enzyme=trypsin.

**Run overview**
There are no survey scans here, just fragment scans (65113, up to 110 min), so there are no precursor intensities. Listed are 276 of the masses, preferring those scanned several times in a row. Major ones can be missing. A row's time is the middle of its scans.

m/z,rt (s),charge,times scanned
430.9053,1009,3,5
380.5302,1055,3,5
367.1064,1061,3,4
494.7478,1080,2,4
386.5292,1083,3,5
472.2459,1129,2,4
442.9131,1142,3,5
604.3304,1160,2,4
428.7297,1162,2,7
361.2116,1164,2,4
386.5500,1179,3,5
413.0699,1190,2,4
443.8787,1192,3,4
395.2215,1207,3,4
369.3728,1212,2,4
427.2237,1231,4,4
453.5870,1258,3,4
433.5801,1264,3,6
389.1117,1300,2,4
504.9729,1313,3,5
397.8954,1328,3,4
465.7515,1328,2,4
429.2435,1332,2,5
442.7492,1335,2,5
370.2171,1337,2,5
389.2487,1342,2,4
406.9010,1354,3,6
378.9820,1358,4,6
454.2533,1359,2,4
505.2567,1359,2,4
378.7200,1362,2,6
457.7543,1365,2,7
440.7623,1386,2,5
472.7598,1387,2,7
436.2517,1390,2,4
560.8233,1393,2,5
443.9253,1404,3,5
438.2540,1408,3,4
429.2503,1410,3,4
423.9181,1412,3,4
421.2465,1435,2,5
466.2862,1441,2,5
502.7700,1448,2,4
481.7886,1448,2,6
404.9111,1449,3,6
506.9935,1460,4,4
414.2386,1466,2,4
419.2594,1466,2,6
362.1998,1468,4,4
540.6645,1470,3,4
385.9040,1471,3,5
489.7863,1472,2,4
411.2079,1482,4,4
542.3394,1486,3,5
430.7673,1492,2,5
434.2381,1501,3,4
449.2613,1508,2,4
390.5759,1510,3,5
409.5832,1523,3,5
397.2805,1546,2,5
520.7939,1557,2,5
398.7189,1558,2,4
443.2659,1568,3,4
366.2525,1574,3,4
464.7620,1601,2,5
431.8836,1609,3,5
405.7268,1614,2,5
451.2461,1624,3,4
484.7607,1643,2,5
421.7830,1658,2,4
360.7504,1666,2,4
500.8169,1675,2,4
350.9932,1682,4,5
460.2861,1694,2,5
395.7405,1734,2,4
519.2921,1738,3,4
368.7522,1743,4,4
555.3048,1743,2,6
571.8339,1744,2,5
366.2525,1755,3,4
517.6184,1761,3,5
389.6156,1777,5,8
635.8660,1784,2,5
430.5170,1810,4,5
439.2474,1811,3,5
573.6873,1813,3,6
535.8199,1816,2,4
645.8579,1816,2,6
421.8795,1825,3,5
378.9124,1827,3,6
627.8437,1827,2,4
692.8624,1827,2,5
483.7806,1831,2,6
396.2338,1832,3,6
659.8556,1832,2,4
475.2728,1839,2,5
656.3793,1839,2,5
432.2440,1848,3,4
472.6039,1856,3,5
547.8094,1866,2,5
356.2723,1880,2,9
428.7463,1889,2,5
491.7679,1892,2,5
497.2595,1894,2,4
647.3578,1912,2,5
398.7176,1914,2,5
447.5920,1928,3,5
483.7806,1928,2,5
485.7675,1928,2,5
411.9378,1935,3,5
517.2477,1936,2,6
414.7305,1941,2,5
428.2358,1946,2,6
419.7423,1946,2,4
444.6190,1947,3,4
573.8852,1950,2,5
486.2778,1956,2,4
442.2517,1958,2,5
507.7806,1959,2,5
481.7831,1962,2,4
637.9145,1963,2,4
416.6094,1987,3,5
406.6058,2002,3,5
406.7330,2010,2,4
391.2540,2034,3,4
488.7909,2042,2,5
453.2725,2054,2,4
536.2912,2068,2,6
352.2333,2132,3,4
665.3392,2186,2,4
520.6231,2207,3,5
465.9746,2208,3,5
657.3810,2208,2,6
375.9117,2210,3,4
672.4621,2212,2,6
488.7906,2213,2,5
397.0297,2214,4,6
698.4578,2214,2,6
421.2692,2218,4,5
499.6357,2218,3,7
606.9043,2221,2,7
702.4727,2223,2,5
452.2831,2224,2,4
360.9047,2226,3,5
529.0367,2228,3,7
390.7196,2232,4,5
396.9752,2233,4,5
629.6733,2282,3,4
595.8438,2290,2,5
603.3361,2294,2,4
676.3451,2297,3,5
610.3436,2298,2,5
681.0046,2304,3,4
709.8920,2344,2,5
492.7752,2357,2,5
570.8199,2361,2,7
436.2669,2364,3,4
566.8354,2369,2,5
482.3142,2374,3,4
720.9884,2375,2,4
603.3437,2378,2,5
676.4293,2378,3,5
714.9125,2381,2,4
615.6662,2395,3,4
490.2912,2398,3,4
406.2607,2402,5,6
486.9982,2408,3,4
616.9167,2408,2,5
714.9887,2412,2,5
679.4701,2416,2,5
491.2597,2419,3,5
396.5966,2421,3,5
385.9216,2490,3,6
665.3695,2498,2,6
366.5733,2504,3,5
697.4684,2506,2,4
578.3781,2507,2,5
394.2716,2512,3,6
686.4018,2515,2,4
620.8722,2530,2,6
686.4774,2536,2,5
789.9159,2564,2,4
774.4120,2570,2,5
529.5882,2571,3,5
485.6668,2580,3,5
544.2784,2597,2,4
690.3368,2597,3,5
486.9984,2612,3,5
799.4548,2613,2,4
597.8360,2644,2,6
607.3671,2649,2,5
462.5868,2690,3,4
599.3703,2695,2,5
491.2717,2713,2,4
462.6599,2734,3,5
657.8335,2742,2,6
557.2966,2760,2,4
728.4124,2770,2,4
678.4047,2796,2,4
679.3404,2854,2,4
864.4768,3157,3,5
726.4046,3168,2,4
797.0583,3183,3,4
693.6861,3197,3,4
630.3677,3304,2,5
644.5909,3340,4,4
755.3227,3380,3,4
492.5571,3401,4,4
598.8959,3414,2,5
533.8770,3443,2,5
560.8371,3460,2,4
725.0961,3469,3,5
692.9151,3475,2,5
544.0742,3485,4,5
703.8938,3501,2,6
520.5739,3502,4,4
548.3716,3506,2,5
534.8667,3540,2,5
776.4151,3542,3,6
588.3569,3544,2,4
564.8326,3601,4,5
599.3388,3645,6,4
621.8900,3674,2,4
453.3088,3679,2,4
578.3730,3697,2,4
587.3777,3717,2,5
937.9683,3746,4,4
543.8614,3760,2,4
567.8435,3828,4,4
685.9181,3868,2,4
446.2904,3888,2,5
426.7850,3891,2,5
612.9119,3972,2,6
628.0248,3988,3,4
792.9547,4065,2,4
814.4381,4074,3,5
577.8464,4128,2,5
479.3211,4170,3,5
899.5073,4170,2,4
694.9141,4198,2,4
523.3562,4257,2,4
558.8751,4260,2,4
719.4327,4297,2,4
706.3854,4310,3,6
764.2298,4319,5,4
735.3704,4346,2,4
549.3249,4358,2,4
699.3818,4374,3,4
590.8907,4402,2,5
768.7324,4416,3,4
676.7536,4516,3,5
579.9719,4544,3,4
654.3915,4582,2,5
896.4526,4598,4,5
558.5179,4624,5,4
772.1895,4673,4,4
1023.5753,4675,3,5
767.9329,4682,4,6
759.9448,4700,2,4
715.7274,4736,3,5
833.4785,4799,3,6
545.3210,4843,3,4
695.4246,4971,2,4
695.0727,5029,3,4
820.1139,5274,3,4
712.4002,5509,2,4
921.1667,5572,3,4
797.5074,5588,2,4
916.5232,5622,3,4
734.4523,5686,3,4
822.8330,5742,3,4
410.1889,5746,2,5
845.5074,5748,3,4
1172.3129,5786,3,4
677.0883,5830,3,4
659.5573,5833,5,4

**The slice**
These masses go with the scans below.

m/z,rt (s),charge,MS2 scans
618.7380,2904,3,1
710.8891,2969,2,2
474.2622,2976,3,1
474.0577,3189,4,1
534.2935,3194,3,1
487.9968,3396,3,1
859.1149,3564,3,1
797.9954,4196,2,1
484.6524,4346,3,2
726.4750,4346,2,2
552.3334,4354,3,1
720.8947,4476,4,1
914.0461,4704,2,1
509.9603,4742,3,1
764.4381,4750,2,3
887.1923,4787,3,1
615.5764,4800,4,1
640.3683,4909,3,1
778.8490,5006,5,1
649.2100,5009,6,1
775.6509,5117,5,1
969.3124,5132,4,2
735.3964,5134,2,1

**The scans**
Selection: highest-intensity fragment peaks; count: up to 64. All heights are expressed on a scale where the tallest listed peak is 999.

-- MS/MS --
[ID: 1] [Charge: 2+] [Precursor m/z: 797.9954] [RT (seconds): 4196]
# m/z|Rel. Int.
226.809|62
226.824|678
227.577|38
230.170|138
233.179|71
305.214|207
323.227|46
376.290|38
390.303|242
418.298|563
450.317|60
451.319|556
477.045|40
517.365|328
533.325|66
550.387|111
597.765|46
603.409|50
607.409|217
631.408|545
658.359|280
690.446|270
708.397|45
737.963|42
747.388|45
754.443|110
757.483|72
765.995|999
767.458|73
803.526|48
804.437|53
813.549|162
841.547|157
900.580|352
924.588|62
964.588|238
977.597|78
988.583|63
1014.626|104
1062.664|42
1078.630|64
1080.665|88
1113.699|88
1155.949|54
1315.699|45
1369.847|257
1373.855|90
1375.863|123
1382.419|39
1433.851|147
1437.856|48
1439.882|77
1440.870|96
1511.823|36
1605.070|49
Peptide candidates:
1. [TMTpro]-IVNPIM[Oxidation]GVK[TMTpro] [0.99]
Ion assignments: y1 at 451.319, y2 at 550.387, y3 at 607.409, y4 at 754.443, y6 at 964.588, y7 at 1078.630, b1 at 418.298, b2 at 517.365, b3 at 631.408, b5 at 841.547, b6 at 988.583, y4-CH4SO at 690.446, y5-CH4SO at 803.526, y6-CH4SO at 900.580, y7-CH4SO at 1014.626, y8-CH4SO at 1113.699, b6-CH4SO at 924.588, b8-CH4SO at 1080.665, a1 at 390.303, a3 at 603.409, a5 at 813.549, parent-CH4SO²⁺ at 765.995, tag ion at 305.214

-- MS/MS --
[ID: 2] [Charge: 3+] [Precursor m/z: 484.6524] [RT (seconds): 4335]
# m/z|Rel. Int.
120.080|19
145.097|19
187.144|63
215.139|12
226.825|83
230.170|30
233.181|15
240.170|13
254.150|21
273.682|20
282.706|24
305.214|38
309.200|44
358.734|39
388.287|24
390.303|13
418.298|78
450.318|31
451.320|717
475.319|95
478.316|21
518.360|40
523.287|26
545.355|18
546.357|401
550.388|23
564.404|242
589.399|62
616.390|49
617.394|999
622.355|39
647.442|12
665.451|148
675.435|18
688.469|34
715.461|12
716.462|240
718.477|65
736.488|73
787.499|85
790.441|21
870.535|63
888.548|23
Peptide candidates:
1. [TMTpro]-LGAAVATLK[TMTpro] [0.99]
Ion assignments: y1 at 451.320, y2 at 564.404, y2²⁺ at 282.706, y3 at 665.451, y4 at 736.488, b1 at 418.298, b2 at 475.319, b3 at 546.357, b4 at 617.394, b5 at 716.462, b6 at 787.499, b7 at 888.548, y3-H2O at 647.442, y4-H2O at 718.477, b7-H2O at 870.535, a1 at 390.303, a3 at 518.360, a4 at 589.399, a5 at 688.469, int(TL-CO) at 187.144, int(TL) at 215.139, tag ion at 305.214

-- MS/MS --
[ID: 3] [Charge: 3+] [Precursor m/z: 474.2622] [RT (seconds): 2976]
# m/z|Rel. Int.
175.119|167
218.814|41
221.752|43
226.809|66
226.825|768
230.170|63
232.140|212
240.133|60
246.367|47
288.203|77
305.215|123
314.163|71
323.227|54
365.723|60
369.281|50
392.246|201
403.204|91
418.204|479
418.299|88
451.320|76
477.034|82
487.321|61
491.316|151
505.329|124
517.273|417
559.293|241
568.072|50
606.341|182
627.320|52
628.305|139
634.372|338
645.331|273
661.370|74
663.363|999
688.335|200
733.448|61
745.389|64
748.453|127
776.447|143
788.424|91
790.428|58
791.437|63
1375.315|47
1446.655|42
Peptide candidates:
1. [TMTpro]-SVDGIQVGEGR [0.99]
Ion assignments: y1 at 175.119, y2 at 232.140, y4 at 418.204, y5 at 517.273, y6 at 645.331, b1 at 392.246, b2 at 491.316, b3 at 606.341, b4 at 663.363, b5 at 776.447, y6-H2O at 627.320, y6-NH3 at 628.305, y6-H2O²⁺ at 314.163, a5 at 748.453, tag ion at 305.215

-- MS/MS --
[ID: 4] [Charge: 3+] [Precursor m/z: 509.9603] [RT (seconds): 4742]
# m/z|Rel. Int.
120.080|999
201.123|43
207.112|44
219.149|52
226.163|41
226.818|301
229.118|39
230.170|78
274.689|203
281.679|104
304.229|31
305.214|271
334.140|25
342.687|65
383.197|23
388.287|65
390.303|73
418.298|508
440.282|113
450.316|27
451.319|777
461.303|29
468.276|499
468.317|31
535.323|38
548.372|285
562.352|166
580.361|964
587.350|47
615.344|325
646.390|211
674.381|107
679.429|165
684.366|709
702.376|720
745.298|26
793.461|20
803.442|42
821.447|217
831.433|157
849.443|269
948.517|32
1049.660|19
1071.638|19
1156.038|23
Peptide candidates:
1. [TMTpro]-YFSFVEK[TMTpro] [0.98]
Ion assignments: y1 at 451.319, y1²⁺ at 226.163, y2 at 580.361, y3 at 679.429, b1 at 468.276, b2 at 615.344, b3 at 702.376, b4 at 849.443, b5 at 948.517, y2-H2O at 562.352, y2-H2O²⁺ at 281.679, b3-H2O at 684.366, b4-H2O at 831.433, a1 at 440.282, a2 at 587.350, a3 at 674.381, a4 at 821.447, int(VE-CO) at 201.123, int(VE) at 229.118, immonium F at 120.080, tag ion at 305.214

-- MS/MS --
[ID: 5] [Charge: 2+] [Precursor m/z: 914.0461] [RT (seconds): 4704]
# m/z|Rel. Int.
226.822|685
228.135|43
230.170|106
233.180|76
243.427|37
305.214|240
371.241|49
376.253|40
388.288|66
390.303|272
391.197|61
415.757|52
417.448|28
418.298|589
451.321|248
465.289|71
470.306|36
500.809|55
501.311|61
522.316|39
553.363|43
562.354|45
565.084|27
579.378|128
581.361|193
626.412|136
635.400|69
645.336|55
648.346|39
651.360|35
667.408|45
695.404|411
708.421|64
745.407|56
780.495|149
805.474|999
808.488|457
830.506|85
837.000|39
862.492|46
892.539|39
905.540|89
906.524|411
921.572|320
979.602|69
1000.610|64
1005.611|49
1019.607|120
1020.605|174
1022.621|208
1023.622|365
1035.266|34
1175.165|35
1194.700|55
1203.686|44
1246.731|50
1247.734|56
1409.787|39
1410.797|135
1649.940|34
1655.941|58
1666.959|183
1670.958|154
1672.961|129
Peptide candidates:
1. [TMTpro]-IYNILTPEQK[TMTpro] [0.99]
Ion assignments: y1 at 451.321, y2 at 579.378, y3 at 708.421, y4 at 805.474, y5 at 906.524, y6 at 1019.607, y8 at 1246.731, y9 at 1409.787, b1 at 418.298, b2 at 581.361, b3 at 695.404, b4 at 808.488, b5 at 921.572, b6 at 1022.621, y2-NH3 at 562.354, a1 at 390.303, a2 at 553.363, a3 at 667.408, a4 at 780.495, parent-NH3²⁺ at 905.540, int(NI) at 228.135, int(YNI) at 391.197, tag ion at 305.214, y8 iso1 at 1247.734

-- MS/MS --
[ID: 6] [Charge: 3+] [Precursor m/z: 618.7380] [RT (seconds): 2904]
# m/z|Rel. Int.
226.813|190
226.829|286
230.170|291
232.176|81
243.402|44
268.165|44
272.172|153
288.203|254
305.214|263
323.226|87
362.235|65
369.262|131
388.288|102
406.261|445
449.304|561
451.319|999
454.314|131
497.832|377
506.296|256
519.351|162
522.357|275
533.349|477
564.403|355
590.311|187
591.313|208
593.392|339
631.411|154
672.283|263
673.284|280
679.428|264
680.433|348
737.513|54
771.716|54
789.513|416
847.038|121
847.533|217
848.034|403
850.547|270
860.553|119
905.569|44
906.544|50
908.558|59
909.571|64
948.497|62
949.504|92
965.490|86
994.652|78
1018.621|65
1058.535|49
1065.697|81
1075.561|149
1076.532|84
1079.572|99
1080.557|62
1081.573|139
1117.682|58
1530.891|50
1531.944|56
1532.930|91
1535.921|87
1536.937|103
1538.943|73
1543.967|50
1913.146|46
Peptide candidates:
1. [TMTpro]-K[TMTpro]VASAPVAAK[TMTpro] [0.99]
Ion assignments: y1 at 451.319, y2 at 522.357, y3 at 593.392, y5 at 789.513, y6 at 860.553, y8 at 1018.621, y9 at 1117.682, b1 at 737.513, b1²⁺ at 369.262, b3²⁺ at 454.314, b4 at 994.652, b4²⁺ at 497.832, b5 at 1065.697, b5²⁺ at 533.349, b7²⁺ at 631.411, int(APV) at 268.165, tag ion at 305.214

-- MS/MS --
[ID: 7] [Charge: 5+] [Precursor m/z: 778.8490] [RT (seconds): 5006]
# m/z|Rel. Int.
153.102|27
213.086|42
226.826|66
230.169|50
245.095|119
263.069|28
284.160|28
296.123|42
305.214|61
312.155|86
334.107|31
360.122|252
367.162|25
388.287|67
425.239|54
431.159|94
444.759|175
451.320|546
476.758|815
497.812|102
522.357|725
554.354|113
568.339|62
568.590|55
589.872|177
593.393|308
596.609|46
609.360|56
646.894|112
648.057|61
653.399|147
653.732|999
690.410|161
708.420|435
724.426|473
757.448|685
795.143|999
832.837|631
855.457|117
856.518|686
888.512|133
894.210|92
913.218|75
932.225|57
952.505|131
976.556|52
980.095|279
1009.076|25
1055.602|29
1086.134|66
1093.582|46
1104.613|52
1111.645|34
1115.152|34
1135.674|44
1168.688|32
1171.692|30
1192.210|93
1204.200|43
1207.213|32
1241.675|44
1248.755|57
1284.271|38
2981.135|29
Peptide candidates:
1. [TMTpro]-K[TMTpro]GAELANSFK[TMTpro]PDVIIALGGGSPM[Oxidation]DAAK[TMTpro] [0.99]
Ion assignments: y1 at 451.320, y2 at 522.357, y3 at 593.393, y4 at 708.420, y5 at 855.457, y6 at 952.505, y6²⁺ at 476.758, b4²⁺ at 497.812, b5²⁺ at 554.354, b6²⁺ at 589.872, b7²⁺ at 646.894, b8²⁺ at 690.410, b10²⁺ at 980.095, b10³⁺ at 653.732, b12²⁺ at 1086.134, b12³⁺ at 724.426, b13²⁺ at 1135.674, b13³⁺ at 757.448, b14²⁺ at 1192.210, b14³⁺ at 795.143, b15²⁺ at 1248.755, b15³⁺ at 832.837, b16²⁺ at 1284.271, b16³⁺ at 856.518, b17³⁺ at 894.210, b18³⁺ at 913.218, b19³⁺ at 932.225, y6-CH4SO at 888.512, y6-CH4SO²⁺ at 444.759, int(PD) at 213.086, int(PM[Oxidation]) at 245.095, int(M[Oxidation]D) at 263.069, int(PDV) at 312.155, int(M[Oxidation]DA) at 334.107, int(PM[Oxidation]D) at 360.122, int(PDVI) at 425.239, int(PM[Oxidation]DA) at 431.159, int(PDVIIA) at 609.360, tag ion at 305.214

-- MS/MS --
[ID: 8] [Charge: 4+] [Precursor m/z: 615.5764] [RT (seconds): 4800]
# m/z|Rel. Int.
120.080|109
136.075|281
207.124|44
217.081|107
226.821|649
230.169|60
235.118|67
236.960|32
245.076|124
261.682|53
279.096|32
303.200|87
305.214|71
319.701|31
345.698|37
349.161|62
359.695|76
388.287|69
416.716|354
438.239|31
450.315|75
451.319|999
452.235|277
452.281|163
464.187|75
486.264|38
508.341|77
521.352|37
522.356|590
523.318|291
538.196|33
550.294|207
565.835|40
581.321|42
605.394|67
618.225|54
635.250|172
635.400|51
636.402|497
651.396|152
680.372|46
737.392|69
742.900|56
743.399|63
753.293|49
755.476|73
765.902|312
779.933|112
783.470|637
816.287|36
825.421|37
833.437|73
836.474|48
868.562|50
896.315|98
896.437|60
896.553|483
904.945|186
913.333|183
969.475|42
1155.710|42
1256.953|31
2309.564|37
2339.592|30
Peptide candidates:
1. [TMTpro]-FAIFIPHNDNGYDEAK[TMTpro] [0.99]
Ion assignments: y1 at 451.319, y2 at 522.356, y2²⁺ at 261.682, y3 at 651.396, b1 at 452.281, b2 at 523.318, b3 at 636.402, b4 at 783.470, b5 at 896.553, b7²⁺ at 565.835, b9²⁺ at 680.372, b10²⁺ at 737.392, b11²⁺ at 765.902, b13²⁺ at 904.945, b14²⁺ at 969.475, b13-NH3²⁺ at 896.437, a4 at 755.476, a5 at 868.562, int(PH-CO) at 207.124, int(DE-CO) at 217.081, int(PH) at 235.118, int(DE) at 245.076, int(YD) at 279.096, int(PHN) at 349.161, int(PHND) at 464.187, int(PHNDNG) at 635.250, immonium F at 120.080, immonium Y at 136.075, tag ion at 305.214

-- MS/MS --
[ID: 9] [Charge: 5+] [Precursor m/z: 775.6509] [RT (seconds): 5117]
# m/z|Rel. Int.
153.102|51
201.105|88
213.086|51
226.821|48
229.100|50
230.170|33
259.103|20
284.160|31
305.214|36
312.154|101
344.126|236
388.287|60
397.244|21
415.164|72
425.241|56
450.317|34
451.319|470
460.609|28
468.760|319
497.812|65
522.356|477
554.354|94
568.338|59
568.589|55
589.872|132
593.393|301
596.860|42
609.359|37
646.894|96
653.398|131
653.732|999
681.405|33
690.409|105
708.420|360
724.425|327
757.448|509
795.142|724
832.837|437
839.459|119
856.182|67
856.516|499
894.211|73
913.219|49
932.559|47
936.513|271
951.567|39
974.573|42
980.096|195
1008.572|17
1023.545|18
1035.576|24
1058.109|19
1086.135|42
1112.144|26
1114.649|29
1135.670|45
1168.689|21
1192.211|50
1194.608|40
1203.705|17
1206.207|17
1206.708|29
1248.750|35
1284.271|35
Relative to scan 7, this peptide measures about 15.99 Da lighter. Shared peaks include scan 7's b16²⁺, b16³⁺, b17³⁺, b18³⁺, y1, y2, y3 and y4. Shifted by that mass, divided by the ion's charge: that scan's y5 to 839.459, y6 to 936.513, y6²⁺ to 468.760.
Peptide candidates:
1. [TMTpro]-K[TMTpro]GAELANSFK[TMTpro]PDVIIALGGGSPMDAAK[TMTpro] [0.99]
Ion assignments: y1 at 451.319, y2 at 522.356, y3 at 593.393, y4 at 708.420, y5 at 839.459, y6 at 936.513, y6²⁺ at 468.760, y7 at 1023.545, y10 at 1194.608, b4²⁺ at 497.812, b5²⁺ at 554.354, b6²⁺ at 589.872, b7²⁺ at 646.894, b8²⁺ at 690.409, b10²⁺ at 980.096, b10³⁺ at 653.732, b12²⁺ at 1086.135, b12³⁺ at 724.425, b13²⁺ at 1135.670, b13³⁺ at 757.448, b14²⁺ at 1192.211, b14³⁺ at 795.142, b15²⁺ at 1248.750, b15³⁺ at 832.837, b16²⁺ at 1284.271, b16³⁺ at 856.516, b17³⁺ at 894.211, b18³⁺ at 913.219, b8-H2O²⁺ at 681.405, int(PM-CO) at 201.105, int(PD) at 213.086, int(PM) at 229.100, int(GGGS) at 259.103, int(PDV) at 312.154, int(PMD) at 344.126, int(PMDA) at 415.164, int(PDVI) at 425.241, int(PDVIIA) at 609.359, tag ion at 305.214

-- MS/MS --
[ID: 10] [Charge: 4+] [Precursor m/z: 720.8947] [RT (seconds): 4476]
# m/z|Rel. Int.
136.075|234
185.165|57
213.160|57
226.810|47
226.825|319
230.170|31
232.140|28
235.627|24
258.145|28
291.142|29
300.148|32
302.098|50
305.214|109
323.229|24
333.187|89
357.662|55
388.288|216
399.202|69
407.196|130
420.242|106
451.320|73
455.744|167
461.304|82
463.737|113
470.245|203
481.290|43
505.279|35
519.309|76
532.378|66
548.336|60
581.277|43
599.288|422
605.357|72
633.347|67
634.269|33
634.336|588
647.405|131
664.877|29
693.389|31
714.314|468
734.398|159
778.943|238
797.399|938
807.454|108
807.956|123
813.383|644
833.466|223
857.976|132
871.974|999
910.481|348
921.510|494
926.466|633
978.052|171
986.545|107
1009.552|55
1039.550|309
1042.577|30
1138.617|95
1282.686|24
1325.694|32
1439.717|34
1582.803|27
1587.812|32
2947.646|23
Peptide candidates:
1. [TMTpro]-DVDYIVK[TMTpro]DGEVIIVDEHTGR [0.99]
Ion assignments: y2 at 232.140, y3 at 333.187, y4 at 470.245, y4²⁺ at 235.627, y5 at 599.288, y5²⁺ at 300.148, y6 at 714.314, y6²⁺ at 357.662, y7 at 813.383, y7²⁺ at 407.196, y8 at 926.466, y8²⁺ at 463.737, y9 at 1039.550, y10 at 1138.617, y13 at 1439.717, y16²⁺ at 1042.577, b1 at 420.242, b2 at 519.309, b3 at 634.336, b4 at 797.399, b5 at 910.481, b6 at 1009.552, b8²⁺ at 778.943, b9²⁺ at 807.454, b10²⁺ at 871.974, b11²⁺ at 921.510, b12²⁺ at 978.052, y5-H2O at 581.277, y5-H2O²⁺ at 291.142, int(IV-CO) at 185.165, int(IV) at 213.160, int(DGE) at 302.098, int(VK[TMTpro]) at 532.378, int(K[TMTpro]D) at 548.336, int(K[TMTpro]DG) at 605.357, int(VK[TMTpro]D) at 647.405, int(K[TMTpro]DGE) at 734.398, immonium Y at 136.075, tag ion at 305.214, b9²⁺ iso1 at 807.956

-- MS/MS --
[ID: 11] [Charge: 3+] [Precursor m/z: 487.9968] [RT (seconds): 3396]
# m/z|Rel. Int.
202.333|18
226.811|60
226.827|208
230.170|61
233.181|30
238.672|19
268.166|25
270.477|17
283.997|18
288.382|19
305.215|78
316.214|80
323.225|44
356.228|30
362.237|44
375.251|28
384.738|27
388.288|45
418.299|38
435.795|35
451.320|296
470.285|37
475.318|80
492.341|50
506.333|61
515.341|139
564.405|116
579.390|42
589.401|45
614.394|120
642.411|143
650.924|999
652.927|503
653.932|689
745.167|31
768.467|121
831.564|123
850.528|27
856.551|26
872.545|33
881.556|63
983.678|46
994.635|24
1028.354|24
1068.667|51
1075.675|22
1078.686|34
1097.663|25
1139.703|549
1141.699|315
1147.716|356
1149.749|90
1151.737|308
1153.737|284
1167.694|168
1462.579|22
Peptide candidates:
1. [TMTpro]-GLRPGLLK[TMTpro] [0.75]
2. anything else [0.25]
Ion assignments: y1 at 451.320, y2 at 564.405, y5 at 831.564, b1 at 362.237, b2 at 475.318, b3²⁺ at 316.214, b7²⁺ at 506.333, b3-NH3 at 614.394, b4-NH3²⁺ at 356.228, b5-NH3 at 768.467, b5-NH3²⁺ at 384.738, b6-NH3 at 881.556, b7-NH3 at 994.635, tag ion at 305.215

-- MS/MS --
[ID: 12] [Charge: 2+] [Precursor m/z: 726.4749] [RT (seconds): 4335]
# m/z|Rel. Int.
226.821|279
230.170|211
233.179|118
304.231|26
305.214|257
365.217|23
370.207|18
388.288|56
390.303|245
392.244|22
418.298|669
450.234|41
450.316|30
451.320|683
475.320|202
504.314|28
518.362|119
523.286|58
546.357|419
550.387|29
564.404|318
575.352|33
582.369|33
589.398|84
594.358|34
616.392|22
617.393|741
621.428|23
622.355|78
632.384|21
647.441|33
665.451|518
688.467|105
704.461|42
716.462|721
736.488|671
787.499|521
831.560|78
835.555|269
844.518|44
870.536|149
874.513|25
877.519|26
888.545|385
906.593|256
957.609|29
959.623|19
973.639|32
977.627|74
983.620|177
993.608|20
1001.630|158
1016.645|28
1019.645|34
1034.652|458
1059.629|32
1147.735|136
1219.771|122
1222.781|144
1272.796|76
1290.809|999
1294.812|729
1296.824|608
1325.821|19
The same neutral mass as scan 2, in a different charge state and at about the same time. Shared peaks include scan 2's b4, b5, b6, b7, y1, y2, y3 and y4.
Peptide candidates:
1. [TMTpro]-LGAAVATLK[TMTpro] [0.99]
Ion assignments: y1 at 451.320, y2 at 564.404, y3 at 665.451, y4 at 736.488, y5 at 835.555, y6 at 906.593, y7 at 977.627, y8 at 1034.652, b1 at 418.298, b2 at 475.320, b3 at 546.357, b4 at 617.393, b5 at 716.462, b6 at 787.499, b7 at 888.545, b8 at 1001.630, y3-H2O at 647.441, y7-H2O at 959.623, y8-H2O at 1016.645, b7-H2O at 870.536, b8-H2O at 983.620, a1 at 390.303, a3 at 518.362, a4 at 589.398, a5 at 688.467, a8 at 973.639, tag ion at 305.214

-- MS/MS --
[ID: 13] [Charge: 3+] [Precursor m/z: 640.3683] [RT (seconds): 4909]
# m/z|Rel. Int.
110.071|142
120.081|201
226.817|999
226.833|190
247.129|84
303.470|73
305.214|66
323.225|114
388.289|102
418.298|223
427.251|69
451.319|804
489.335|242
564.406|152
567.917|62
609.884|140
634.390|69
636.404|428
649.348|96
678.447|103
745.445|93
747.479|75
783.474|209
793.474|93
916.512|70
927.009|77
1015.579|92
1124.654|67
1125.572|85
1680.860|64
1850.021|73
Peptide candidates:
1. [TMTpro]-LAFFNQTDNIK[TMTpro] [0.99]
Ion assignments: y1 at 451.319, y2 at 564.406, y3 at 678.447, y4 at 793.474, b1 at 418.298, b2 at 489.335, b3 at 636.404, b4 at 783.474, immonium F at 120.081, tag ion at 305.214

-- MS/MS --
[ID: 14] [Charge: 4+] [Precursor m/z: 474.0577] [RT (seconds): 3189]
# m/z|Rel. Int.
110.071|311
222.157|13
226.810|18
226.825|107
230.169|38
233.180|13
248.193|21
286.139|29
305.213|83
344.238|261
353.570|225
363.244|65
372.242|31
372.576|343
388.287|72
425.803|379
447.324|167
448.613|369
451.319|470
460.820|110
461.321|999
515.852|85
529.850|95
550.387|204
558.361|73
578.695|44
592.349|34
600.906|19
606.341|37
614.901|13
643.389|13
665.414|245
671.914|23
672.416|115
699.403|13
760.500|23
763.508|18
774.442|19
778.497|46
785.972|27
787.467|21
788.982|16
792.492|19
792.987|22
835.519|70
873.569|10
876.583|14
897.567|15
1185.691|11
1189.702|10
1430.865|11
Peptide candidates:
1. [TMTpro]-LK[TMTpro]AHGLDVK[TMTpro] [0.99]
Ion assignments: y1 at 451.319, y2 at 550.387, y3 at 665.414, y4 at 778.497, y5 at 835.519, b2²⁺ at 425.803, b3²⁺ at 461.321, b4²⁺ at 529.850, b4³⁺ at 353.570, b5²⁺ at 558.361, b5³⁺ at 372.576, b6²⁺ at 614.901, b7²⁺ at 672.416, b7³⁺ at 448.613, int(GLD) at 286.139, immonium H at 110.071, tag ion at 305.213

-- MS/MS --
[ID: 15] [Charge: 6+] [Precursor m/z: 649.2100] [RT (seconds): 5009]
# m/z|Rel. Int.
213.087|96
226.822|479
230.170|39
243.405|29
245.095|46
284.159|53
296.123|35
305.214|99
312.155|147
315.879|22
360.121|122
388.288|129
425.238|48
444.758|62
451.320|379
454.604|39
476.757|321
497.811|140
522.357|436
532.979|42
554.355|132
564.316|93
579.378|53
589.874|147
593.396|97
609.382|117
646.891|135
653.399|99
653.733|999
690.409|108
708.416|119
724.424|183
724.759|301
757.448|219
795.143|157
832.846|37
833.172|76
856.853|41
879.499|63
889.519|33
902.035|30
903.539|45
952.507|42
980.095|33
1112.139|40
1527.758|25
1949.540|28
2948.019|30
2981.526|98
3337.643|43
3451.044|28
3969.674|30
Same neutral mass as scan 7, in a different charge state and at about the same time. Recurring here: that scan's b14³⁺, b15³⁺, y1, y2, y3, y4, y6 and y6²⁺.
Peptide candidates:
1. [TMTpro]-K[TMTpro]GAELANSFK[TMTpro]PDVIIALGGGSPM[Oxidation]DAAK[TMTpro] [0.99]
Ion assignments: y1 at 451.320, y2 at 522.357, y3 at 593.396, y4 at 708.416, y6 at 952.507, y6²⁺ at 476.757, b4²⁺ at 497.811, b5²⁺ at 554.355, b6²⁺ at 589.874, b7²⁺ at 646.891, b8²⁺ at 690.409, b10²⁺ at 980.095, b10³⁺ at 653.733, b12³⁺ at 724.424, b13³⁺ at 757.448, b14³⁺ at 795.143, b15³⁺ at 832.846, y6-CH4SO²⁺ at 444.758, int(PD) at 213.087, int(PM[Oxidation]) at 245.095, int(PDV) at 312.155, int(PM[Oxidation]D) at 360.121, int(PDVI) at 425.238, tag ion at 305.214, b12³⁺ iso1 at 724.759, b15³⁺ iso1 at 833.172

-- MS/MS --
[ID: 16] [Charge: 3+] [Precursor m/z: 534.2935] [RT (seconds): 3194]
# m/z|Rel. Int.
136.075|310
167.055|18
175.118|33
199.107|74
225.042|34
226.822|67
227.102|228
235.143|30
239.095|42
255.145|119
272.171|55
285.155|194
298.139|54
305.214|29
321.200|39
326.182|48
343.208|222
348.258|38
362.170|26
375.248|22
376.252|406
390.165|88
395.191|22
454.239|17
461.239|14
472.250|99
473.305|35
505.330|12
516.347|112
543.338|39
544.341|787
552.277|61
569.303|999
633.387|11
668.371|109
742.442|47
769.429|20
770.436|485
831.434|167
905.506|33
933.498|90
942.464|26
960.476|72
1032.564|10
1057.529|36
Peptide candidates:
1. [TMTpro]-APAPEYVPEAPR [0.99]
Ion assignments: y1 at 175.118, y2 at 272.171, y3 at 343.208, y4 at 472.250, y5 at 569.303, y5²⁺ at 285.155, y6 at 668.371, y7 at 831.434, y8 at 960.476, y9 at 1057.529, b1 at 376.252, b2 at 473.305, b3 at 544.341, b5 at 770.436, b6 at 933.498, b7 at 1032.564, y2-NH3 at 255.145, y3-NH3 at 326.182, y4-H2O at 454.239, y5-NH3 at 552.277, y8-H2O at 942.464, a1 at 348.258, a3 at 516.347, a5 at 742.442, a6 at 905.506, int(PE-CO) at 199.107, int(PE) at 227.102, int(APE) at 298.139, int(PEY) at 390.165, int(PAPE) at 395.191, immonium Y at 136.075, tag ion at 305.214

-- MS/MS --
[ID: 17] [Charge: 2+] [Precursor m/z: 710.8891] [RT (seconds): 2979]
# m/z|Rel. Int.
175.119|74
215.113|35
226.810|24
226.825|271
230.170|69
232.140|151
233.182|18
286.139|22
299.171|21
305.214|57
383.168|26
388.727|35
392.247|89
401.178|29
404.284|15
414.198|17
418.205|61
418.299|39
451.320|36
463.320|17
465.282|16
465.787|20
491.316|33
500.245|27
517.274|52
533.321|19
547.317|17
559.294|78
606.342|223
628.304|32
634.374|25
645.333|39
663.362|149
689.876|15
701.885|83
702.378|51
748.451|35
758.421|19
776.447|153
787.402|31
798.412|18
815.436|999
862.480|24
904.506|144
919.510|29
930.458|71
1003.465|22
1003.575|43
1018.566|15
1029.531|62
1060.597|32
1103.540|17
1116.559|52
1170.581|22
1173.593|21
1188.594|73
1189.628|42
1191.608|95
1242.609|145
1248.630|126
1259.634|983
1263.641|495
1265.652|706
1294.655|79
Same neutral mass as scan 3, in a different charge state and at about the same time. Recurring here: scan 3's b3, b4, b5, y1, y2, y4, y5 and y6.
Peptide candidates:
1. [TMTpro]-SVDGIQVGEGR [0.99]
Ion assignments: y1 at 175.119, y2 at 232.140, y4 at 418.205, y5 at 517.274, y6 at 645.333, y7 at 758.421, y8 at 815.436, y9 at 930.458, y10 at 1029.531, b1 at 392.247, b2 at 491.316, b3 at 606.342, b4 at 663.362, b5 at 776.447, b6 at 904.506, b7 at 1003.575, b8 at 1060.597, b9 at 1189.628, y2-NH3 at 215.113, y4-NH3 at 401.178, y5-NH3 at 500.245, y6-NH3 at 628.304, y8-NH3 at 798.412, a2 at 463.320, a5 at 748.451, parent-H2O²⁺ at 701.885, parent-NH3²⁺ at 702.378, int(DGI) at 286.139, int(GIQ) at 299.171, int(DGIQ) at 414.198, tag ion at 305.214
Likely also present: [TMTpro]-LSEVEGVNNR, 2+, precursor 710.89. Ions: y5 at 559.294, b3 at 634.374, y7 at 787.402, b5 at 862.480, b6 at 919.510

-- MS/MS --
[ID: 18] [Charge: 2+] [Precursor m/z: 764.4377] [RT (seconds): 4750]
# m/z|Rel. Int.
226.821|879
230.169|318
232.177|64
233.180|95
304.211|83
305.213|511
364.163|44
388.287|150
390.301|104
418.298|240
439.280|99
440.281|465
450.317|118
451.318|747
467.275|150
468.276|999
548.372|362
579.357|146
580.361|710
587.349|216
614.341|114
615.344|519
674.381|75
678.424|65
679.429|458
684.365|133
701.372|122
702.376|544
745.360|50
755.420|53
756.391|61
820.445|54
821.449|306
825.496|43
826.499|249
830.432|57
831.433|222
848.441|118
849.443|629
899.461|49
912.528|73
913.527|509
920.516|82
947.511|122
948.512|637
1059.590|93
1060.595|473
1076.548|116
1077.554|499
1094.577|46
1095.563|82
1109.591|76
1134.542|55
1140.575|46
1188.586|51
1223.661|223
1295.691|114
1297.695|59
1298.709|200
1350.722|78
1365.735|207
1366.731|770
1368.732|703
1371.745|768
Same neutral mass as scan 4, at another charge and at about the same time. The peaks in common include scan 4's b1, b2, b3, b4, b5, y1, y2 and y3.
Peptide candidates:
1. [TMTpro]-YFSFVEK[TMTpro] [0.99]
Ion assignments: y1 at 451.318, y2 at 580.361, y3 at 679.429, y4 at 826.499, y5 at 913.527, y6 at 1060.595, b1 at 468.276, b2 at 615.344, b3 at 702.376, b4 at 849.443, b5 at 948.512, b6 at 1077.554, b3-H2O at 684.365, b4-H2O at 831.433, a1 at 440.281, a2 at 587.349, a3 at 674.381, a4 at 821.449, a5 at 920.516, tag ion at 305.213

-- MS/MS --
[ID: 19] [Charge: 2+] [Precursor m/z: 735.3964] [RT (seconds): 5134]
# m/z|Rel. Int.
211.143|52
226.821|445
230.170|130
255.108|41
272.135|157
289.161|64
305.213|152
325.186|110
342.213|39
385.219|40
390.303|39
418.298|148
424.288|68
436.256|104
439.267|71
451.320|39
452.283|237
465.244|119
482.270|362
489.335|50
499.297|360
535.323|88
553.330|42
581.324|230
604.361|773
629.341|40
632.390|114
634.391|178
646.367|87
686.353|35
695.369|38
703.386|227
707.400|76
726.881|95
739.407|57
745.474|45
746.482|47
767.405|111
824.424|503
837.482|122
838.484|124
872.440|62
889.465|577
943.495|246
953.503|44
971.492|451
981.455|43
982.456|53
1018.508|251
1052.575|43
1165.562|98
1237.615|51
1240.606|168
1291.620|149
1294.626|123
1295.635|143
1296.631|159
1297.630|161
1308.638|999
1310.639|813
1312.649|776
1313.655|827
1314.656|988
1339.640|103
Peptide candidates:
1. [TMTpro]-FEWGFPLNR [0.99]
Ion assignments: y2 at 289.161, y4 at 499.297, y5 at 646.367, y6 at 703.386, y7 at 889.465, y8 at 1018.508, b1 at 452.283, b2 at 581.324, b3 at 767.405, b4 at 824.424, b5 at 971.492, y2-NH3 at 272.135, y3-NH3 at 385.219, y4-NH3 at 482.270, y5-NH3 at 629.341, y7-NH3 at 872.440, a1 at 424.288, a2 at 553.330, a3 at 739.407, a5 at 943.495, parent-NH3²⁺ at 726.881, int(PLN) at 325.186, tag ion at 305.213

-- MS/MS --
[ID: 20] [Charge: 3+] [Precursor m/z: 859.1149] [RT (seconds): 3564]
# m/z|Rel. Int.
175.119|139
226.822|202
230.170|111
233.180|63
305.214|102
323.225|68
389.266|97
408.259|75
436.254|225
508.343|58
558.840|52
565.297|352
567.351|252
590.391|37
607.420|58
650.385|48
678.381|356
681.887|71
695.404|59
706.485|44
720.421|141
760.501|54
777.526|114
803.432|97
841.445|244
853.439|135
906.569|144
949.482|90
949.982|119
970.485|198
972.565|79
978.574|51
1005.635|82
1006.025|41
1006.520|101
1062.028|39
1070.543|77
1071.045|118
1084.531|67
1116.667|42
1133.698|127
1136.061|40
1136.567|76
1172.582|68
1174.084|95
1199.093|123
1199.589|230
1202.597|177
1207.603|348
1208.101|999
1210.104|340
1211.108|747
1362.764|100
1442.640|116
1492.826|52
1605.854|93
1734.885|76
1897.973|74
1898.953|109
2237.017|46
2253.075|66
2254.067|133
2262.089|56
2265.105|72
Peptide candidates:
1. [TMTpro]-MEIYENENDQVEAVK[TMTpro]R [0.99]
Ion assignments: y1 at 175.119, y2 at 607.420, y3 at 706.485, y4 at 777.526, y4²⁺ at 389.266, y5 at 906.569, y6 at 1005.635, y7 at 1133.698, y7²⁺ at 567.351, y9 at 1362.764, y9²⁺ at 681.887, y11 at 1605.854, y11²⁺ at 803.432, y12 at 1734.885, y13²⁺ at 949.482, y14²⁺ at 1006.025, y15²⁺ at 1070.543, b1 at 436.254, b2 at 565.297, b3 at 678.381, b4 at 841.445, b5 at 970.485, b6 at 1084.531, b9 at 1442.640, y2-NH3 at 590.391, y4-NH3 at 760.501, y7-NH3 at 1116.667, y7-NH3²⁺ at 558.840, y15-NH3²⁺ at 1062.028, a1 at 408.259, a3 at 650.385, parent-NH3³⁺ at 853.439, tag ion at 305.214, y13²⁺ iso1 at 949.982, y15²⁺ iso1 at 1071.045

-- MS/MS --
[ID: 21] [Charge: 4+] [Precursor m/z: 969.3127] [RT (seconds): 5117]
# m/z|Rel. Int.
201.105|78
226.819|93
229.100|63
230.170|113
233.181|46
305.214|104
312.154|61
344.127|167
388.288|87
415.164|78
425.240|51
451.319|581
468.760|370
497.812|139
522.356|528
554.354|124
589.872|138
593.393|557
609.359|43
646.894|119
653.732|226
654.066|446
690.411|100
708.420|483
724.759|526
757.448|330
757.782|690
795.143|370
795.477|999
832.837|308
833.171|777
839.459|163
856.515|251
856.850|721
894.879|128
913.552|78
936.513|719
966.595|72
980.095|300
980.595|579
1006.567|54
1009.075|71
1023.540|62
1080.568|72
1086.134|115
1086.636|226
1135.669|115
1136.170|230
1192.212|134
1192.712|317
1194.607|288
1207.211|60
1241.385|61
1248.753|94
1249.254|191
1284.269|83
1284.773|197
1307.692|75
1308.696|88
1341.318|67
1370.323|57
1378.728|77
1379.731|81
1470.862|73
Same neutral mass as scan 9, in a different charge state and at about the same time. Recurring here: scan 9's y2, y3, y4, y5, y6, y6²⁺, y7 and y10.
Peptide candidates:
1. [TMTpro]-K[TMTpro]GAELANSFK[TMTpro]PDVIIALGGGSPMDAAK[TMTpro] [0.99]
Ion assignments: y1 at 451.319, y2 at 522.356, y3 at 593.393, y4 at 708.420, y5 at 839.459, y6 at 936.513, y6²⁺ at 468.760, y7 at 1023.540, y8 at 1080.568, y10 at 1194.607, y11 at 1307.692, y12 at 1378.728, b4²⁺ at 497.812, b5²⁺ at 554.354, b6²⁺ at 589.872, b7²⁺ at 646.894, b8²⁺ at 690.411, b10²⁺ at 980.095, b10³⁺ at 653.732, b12²⁺ at 1086.134, b13²⁺ at 1135.669, b13³⁺ at 757.448, b14²⁺ at 1192.212, b14³⁺ at 795.143, b15²⁺ at 1248.753, b15³⁺ at 832.837, b16²⁺ at 1284.269, b16³⁺ at 856.515, int(PM-CO) at 201.105, int(PM) at 229.100, int(PDV) at 312.154, int(PMD) at 344.127, int(PMDA) at 415.164, int(PDVI) at 425.240, int(PDVIIA) at 609.359, tag ion at 305.214, b10³⁺ iso1 at 654.066, b13³⁺ iso1 at 757.782, b14³⁺ iso1 at 795.477, b15³⁺ iso1 at 833.171, b16³⁺ iso1 at 856.850, b10²⁺ iso1 at 980.595, b12²⁺ iso1 at 1086.636, b13²⁺ iso1 at 1136.170, b14²⁺ iso1 at 1192.712, b15²⁺ iso1 at 1249.254, b16²⁺ iso1 at 1284.773, y11 iso1 at 1308.696, y12 iso1 at 1379.731

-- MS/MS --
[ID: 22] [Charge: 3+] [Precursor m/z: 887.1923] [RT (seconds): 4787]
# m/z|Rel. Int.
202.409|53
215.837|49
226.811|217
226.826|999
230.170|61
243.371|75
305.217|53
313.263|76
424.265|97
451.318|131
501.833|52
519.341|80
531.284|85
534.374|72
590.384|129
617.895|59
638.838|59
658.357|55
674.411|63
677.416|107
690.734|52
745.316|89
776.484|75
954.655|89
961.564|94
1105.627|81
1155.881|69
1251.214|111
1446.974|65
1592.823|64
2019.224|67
Peptide candidates:
1. [TMTpro]-TLASVANMNSALDIAK[TMTpro]K[TMTpro] [0.99]
Ion assignments: y1 at 451.318, y3 at 954.655, y4²⁺ at 534.374, y14³⁺ at 690.734, b2 at 519.341, b3 at 590.384, b4 at 677.416, b5 at 776.484, b7 at 961.564, b13 at 1592.823

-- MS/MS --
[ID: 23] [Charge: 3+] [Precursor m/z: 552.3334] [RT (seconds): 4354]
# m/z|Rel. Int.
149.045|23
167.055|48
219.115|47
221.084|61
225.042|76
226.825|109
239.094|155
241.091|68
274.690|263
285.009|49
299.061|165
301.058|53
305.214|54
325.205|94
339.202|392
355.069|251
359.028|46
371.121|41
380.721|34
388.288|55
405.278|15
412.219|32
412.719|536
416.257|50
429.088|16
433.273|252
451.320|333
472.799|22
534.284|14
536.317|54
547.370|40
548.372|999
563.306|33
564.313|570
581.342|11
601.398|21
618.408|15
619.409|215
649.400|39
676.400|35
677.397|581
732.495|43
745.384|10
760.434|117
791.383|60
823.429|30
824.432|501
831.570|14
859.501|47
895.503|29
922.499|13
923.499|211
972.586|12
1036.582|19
Peptide candidates:
1. [TMTpro]-QMIM[Oxidation]VLAPK[TMTpro] [0.99]
Ion assignments: y1 at 451.320, y2 at 548.372, y2²⁺ at 274.690, y3 at 619.409, y4 at 732.495, b1 at 433.273, b2 at 564.313, b3 at 677.397, b4 at 824.432, b5 at 923.499, b6 at 1036.582, y3-H2O at 601.398, b4-CH4SO at 760.434, b5-CH4SO at 859.501, b6-CH4SO at 972.586, a1 at 405.278, a2 at 536.317, a3 at 649.400, a5 at 895.503, tag ion at 305.214

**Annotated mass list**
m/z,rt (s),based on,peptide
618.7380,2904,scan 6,[TMTpro]-K[TMTpro]VASAPVAAK[TMTpro]
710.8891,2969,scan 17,[TMTpro]-SVDGIQVGEGR
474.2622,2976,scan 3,[TMTpro]-SVDGIQVGEGR
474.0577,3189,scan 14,[TMTpro]-LK[TMTpro]AHGLDVK[TMTpro]
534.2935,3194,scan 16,[TMTpro]-APAPEYVPEAPR
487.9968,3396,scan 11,[TMTpro]-GLRPGLLK[TMTpro] (uncertain)
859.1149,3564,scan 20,[TMTpro]-MEIYENENDQVEAVK[TMTpro]R
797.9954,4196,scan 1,[TMTpro]-IVNPIM[Oxidation]GVK[TMTpro]
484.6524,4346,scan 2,[TMTpro]-LGAAVATLK[TMTpro]
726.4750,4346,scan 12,[TMTpro]-LGAAVATLK[TMTpro]
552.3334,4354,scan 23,[TMTpro]-QMIM[Oxidation]VLAPK[TMTpro]
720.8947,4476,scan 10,[TMTpro]-DVDYIVK[TMTpro]DGEVIIVDEHTGR
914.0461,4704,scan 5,[TMTpro]-IYNILTPEQK[TMTpro]
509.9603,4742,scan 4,[TMTpro]-YFSFVEK[TMTpro]
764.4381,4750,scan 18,[TMTpro]-YFSFVEK[TMTpro]
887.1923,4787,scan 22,[TMTpro]-TLASVANMNSALDIAK[TMTpro]K[TMTpro]
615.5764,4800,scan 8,[TMTpro]-FAIFIPHNDNGYDEAK[TMTpro]
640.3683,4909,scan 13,[TMTpro]-LAFFNQTDNIK[TMTpro]
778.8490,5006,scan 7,[TMTpro]-K[TMTpro]GAELANSFK[TMTpro]PDVIIALGGGSPM[Oxidation]DAAK[TMTpro]
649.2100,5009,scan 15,[TMTpro]-K[TMTpro]GAELANSFK[TMTpro]PDVIIALGGGSPM[Oxidation]DAAK[TMTpro]
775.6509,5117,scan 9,[TMTpro]-K[TMTpro]GAELANSFK[TMTpro]PDVIIALGGGSPMDAAK[TMTpro]
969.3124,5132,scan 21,[TMTpro]-K[TMTpro]GAELANSFK[TMTpro]PDVIIALGGGSPMDAAK[TMTpro]
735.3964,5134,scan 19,[TMTpro]-FEWGFPLNR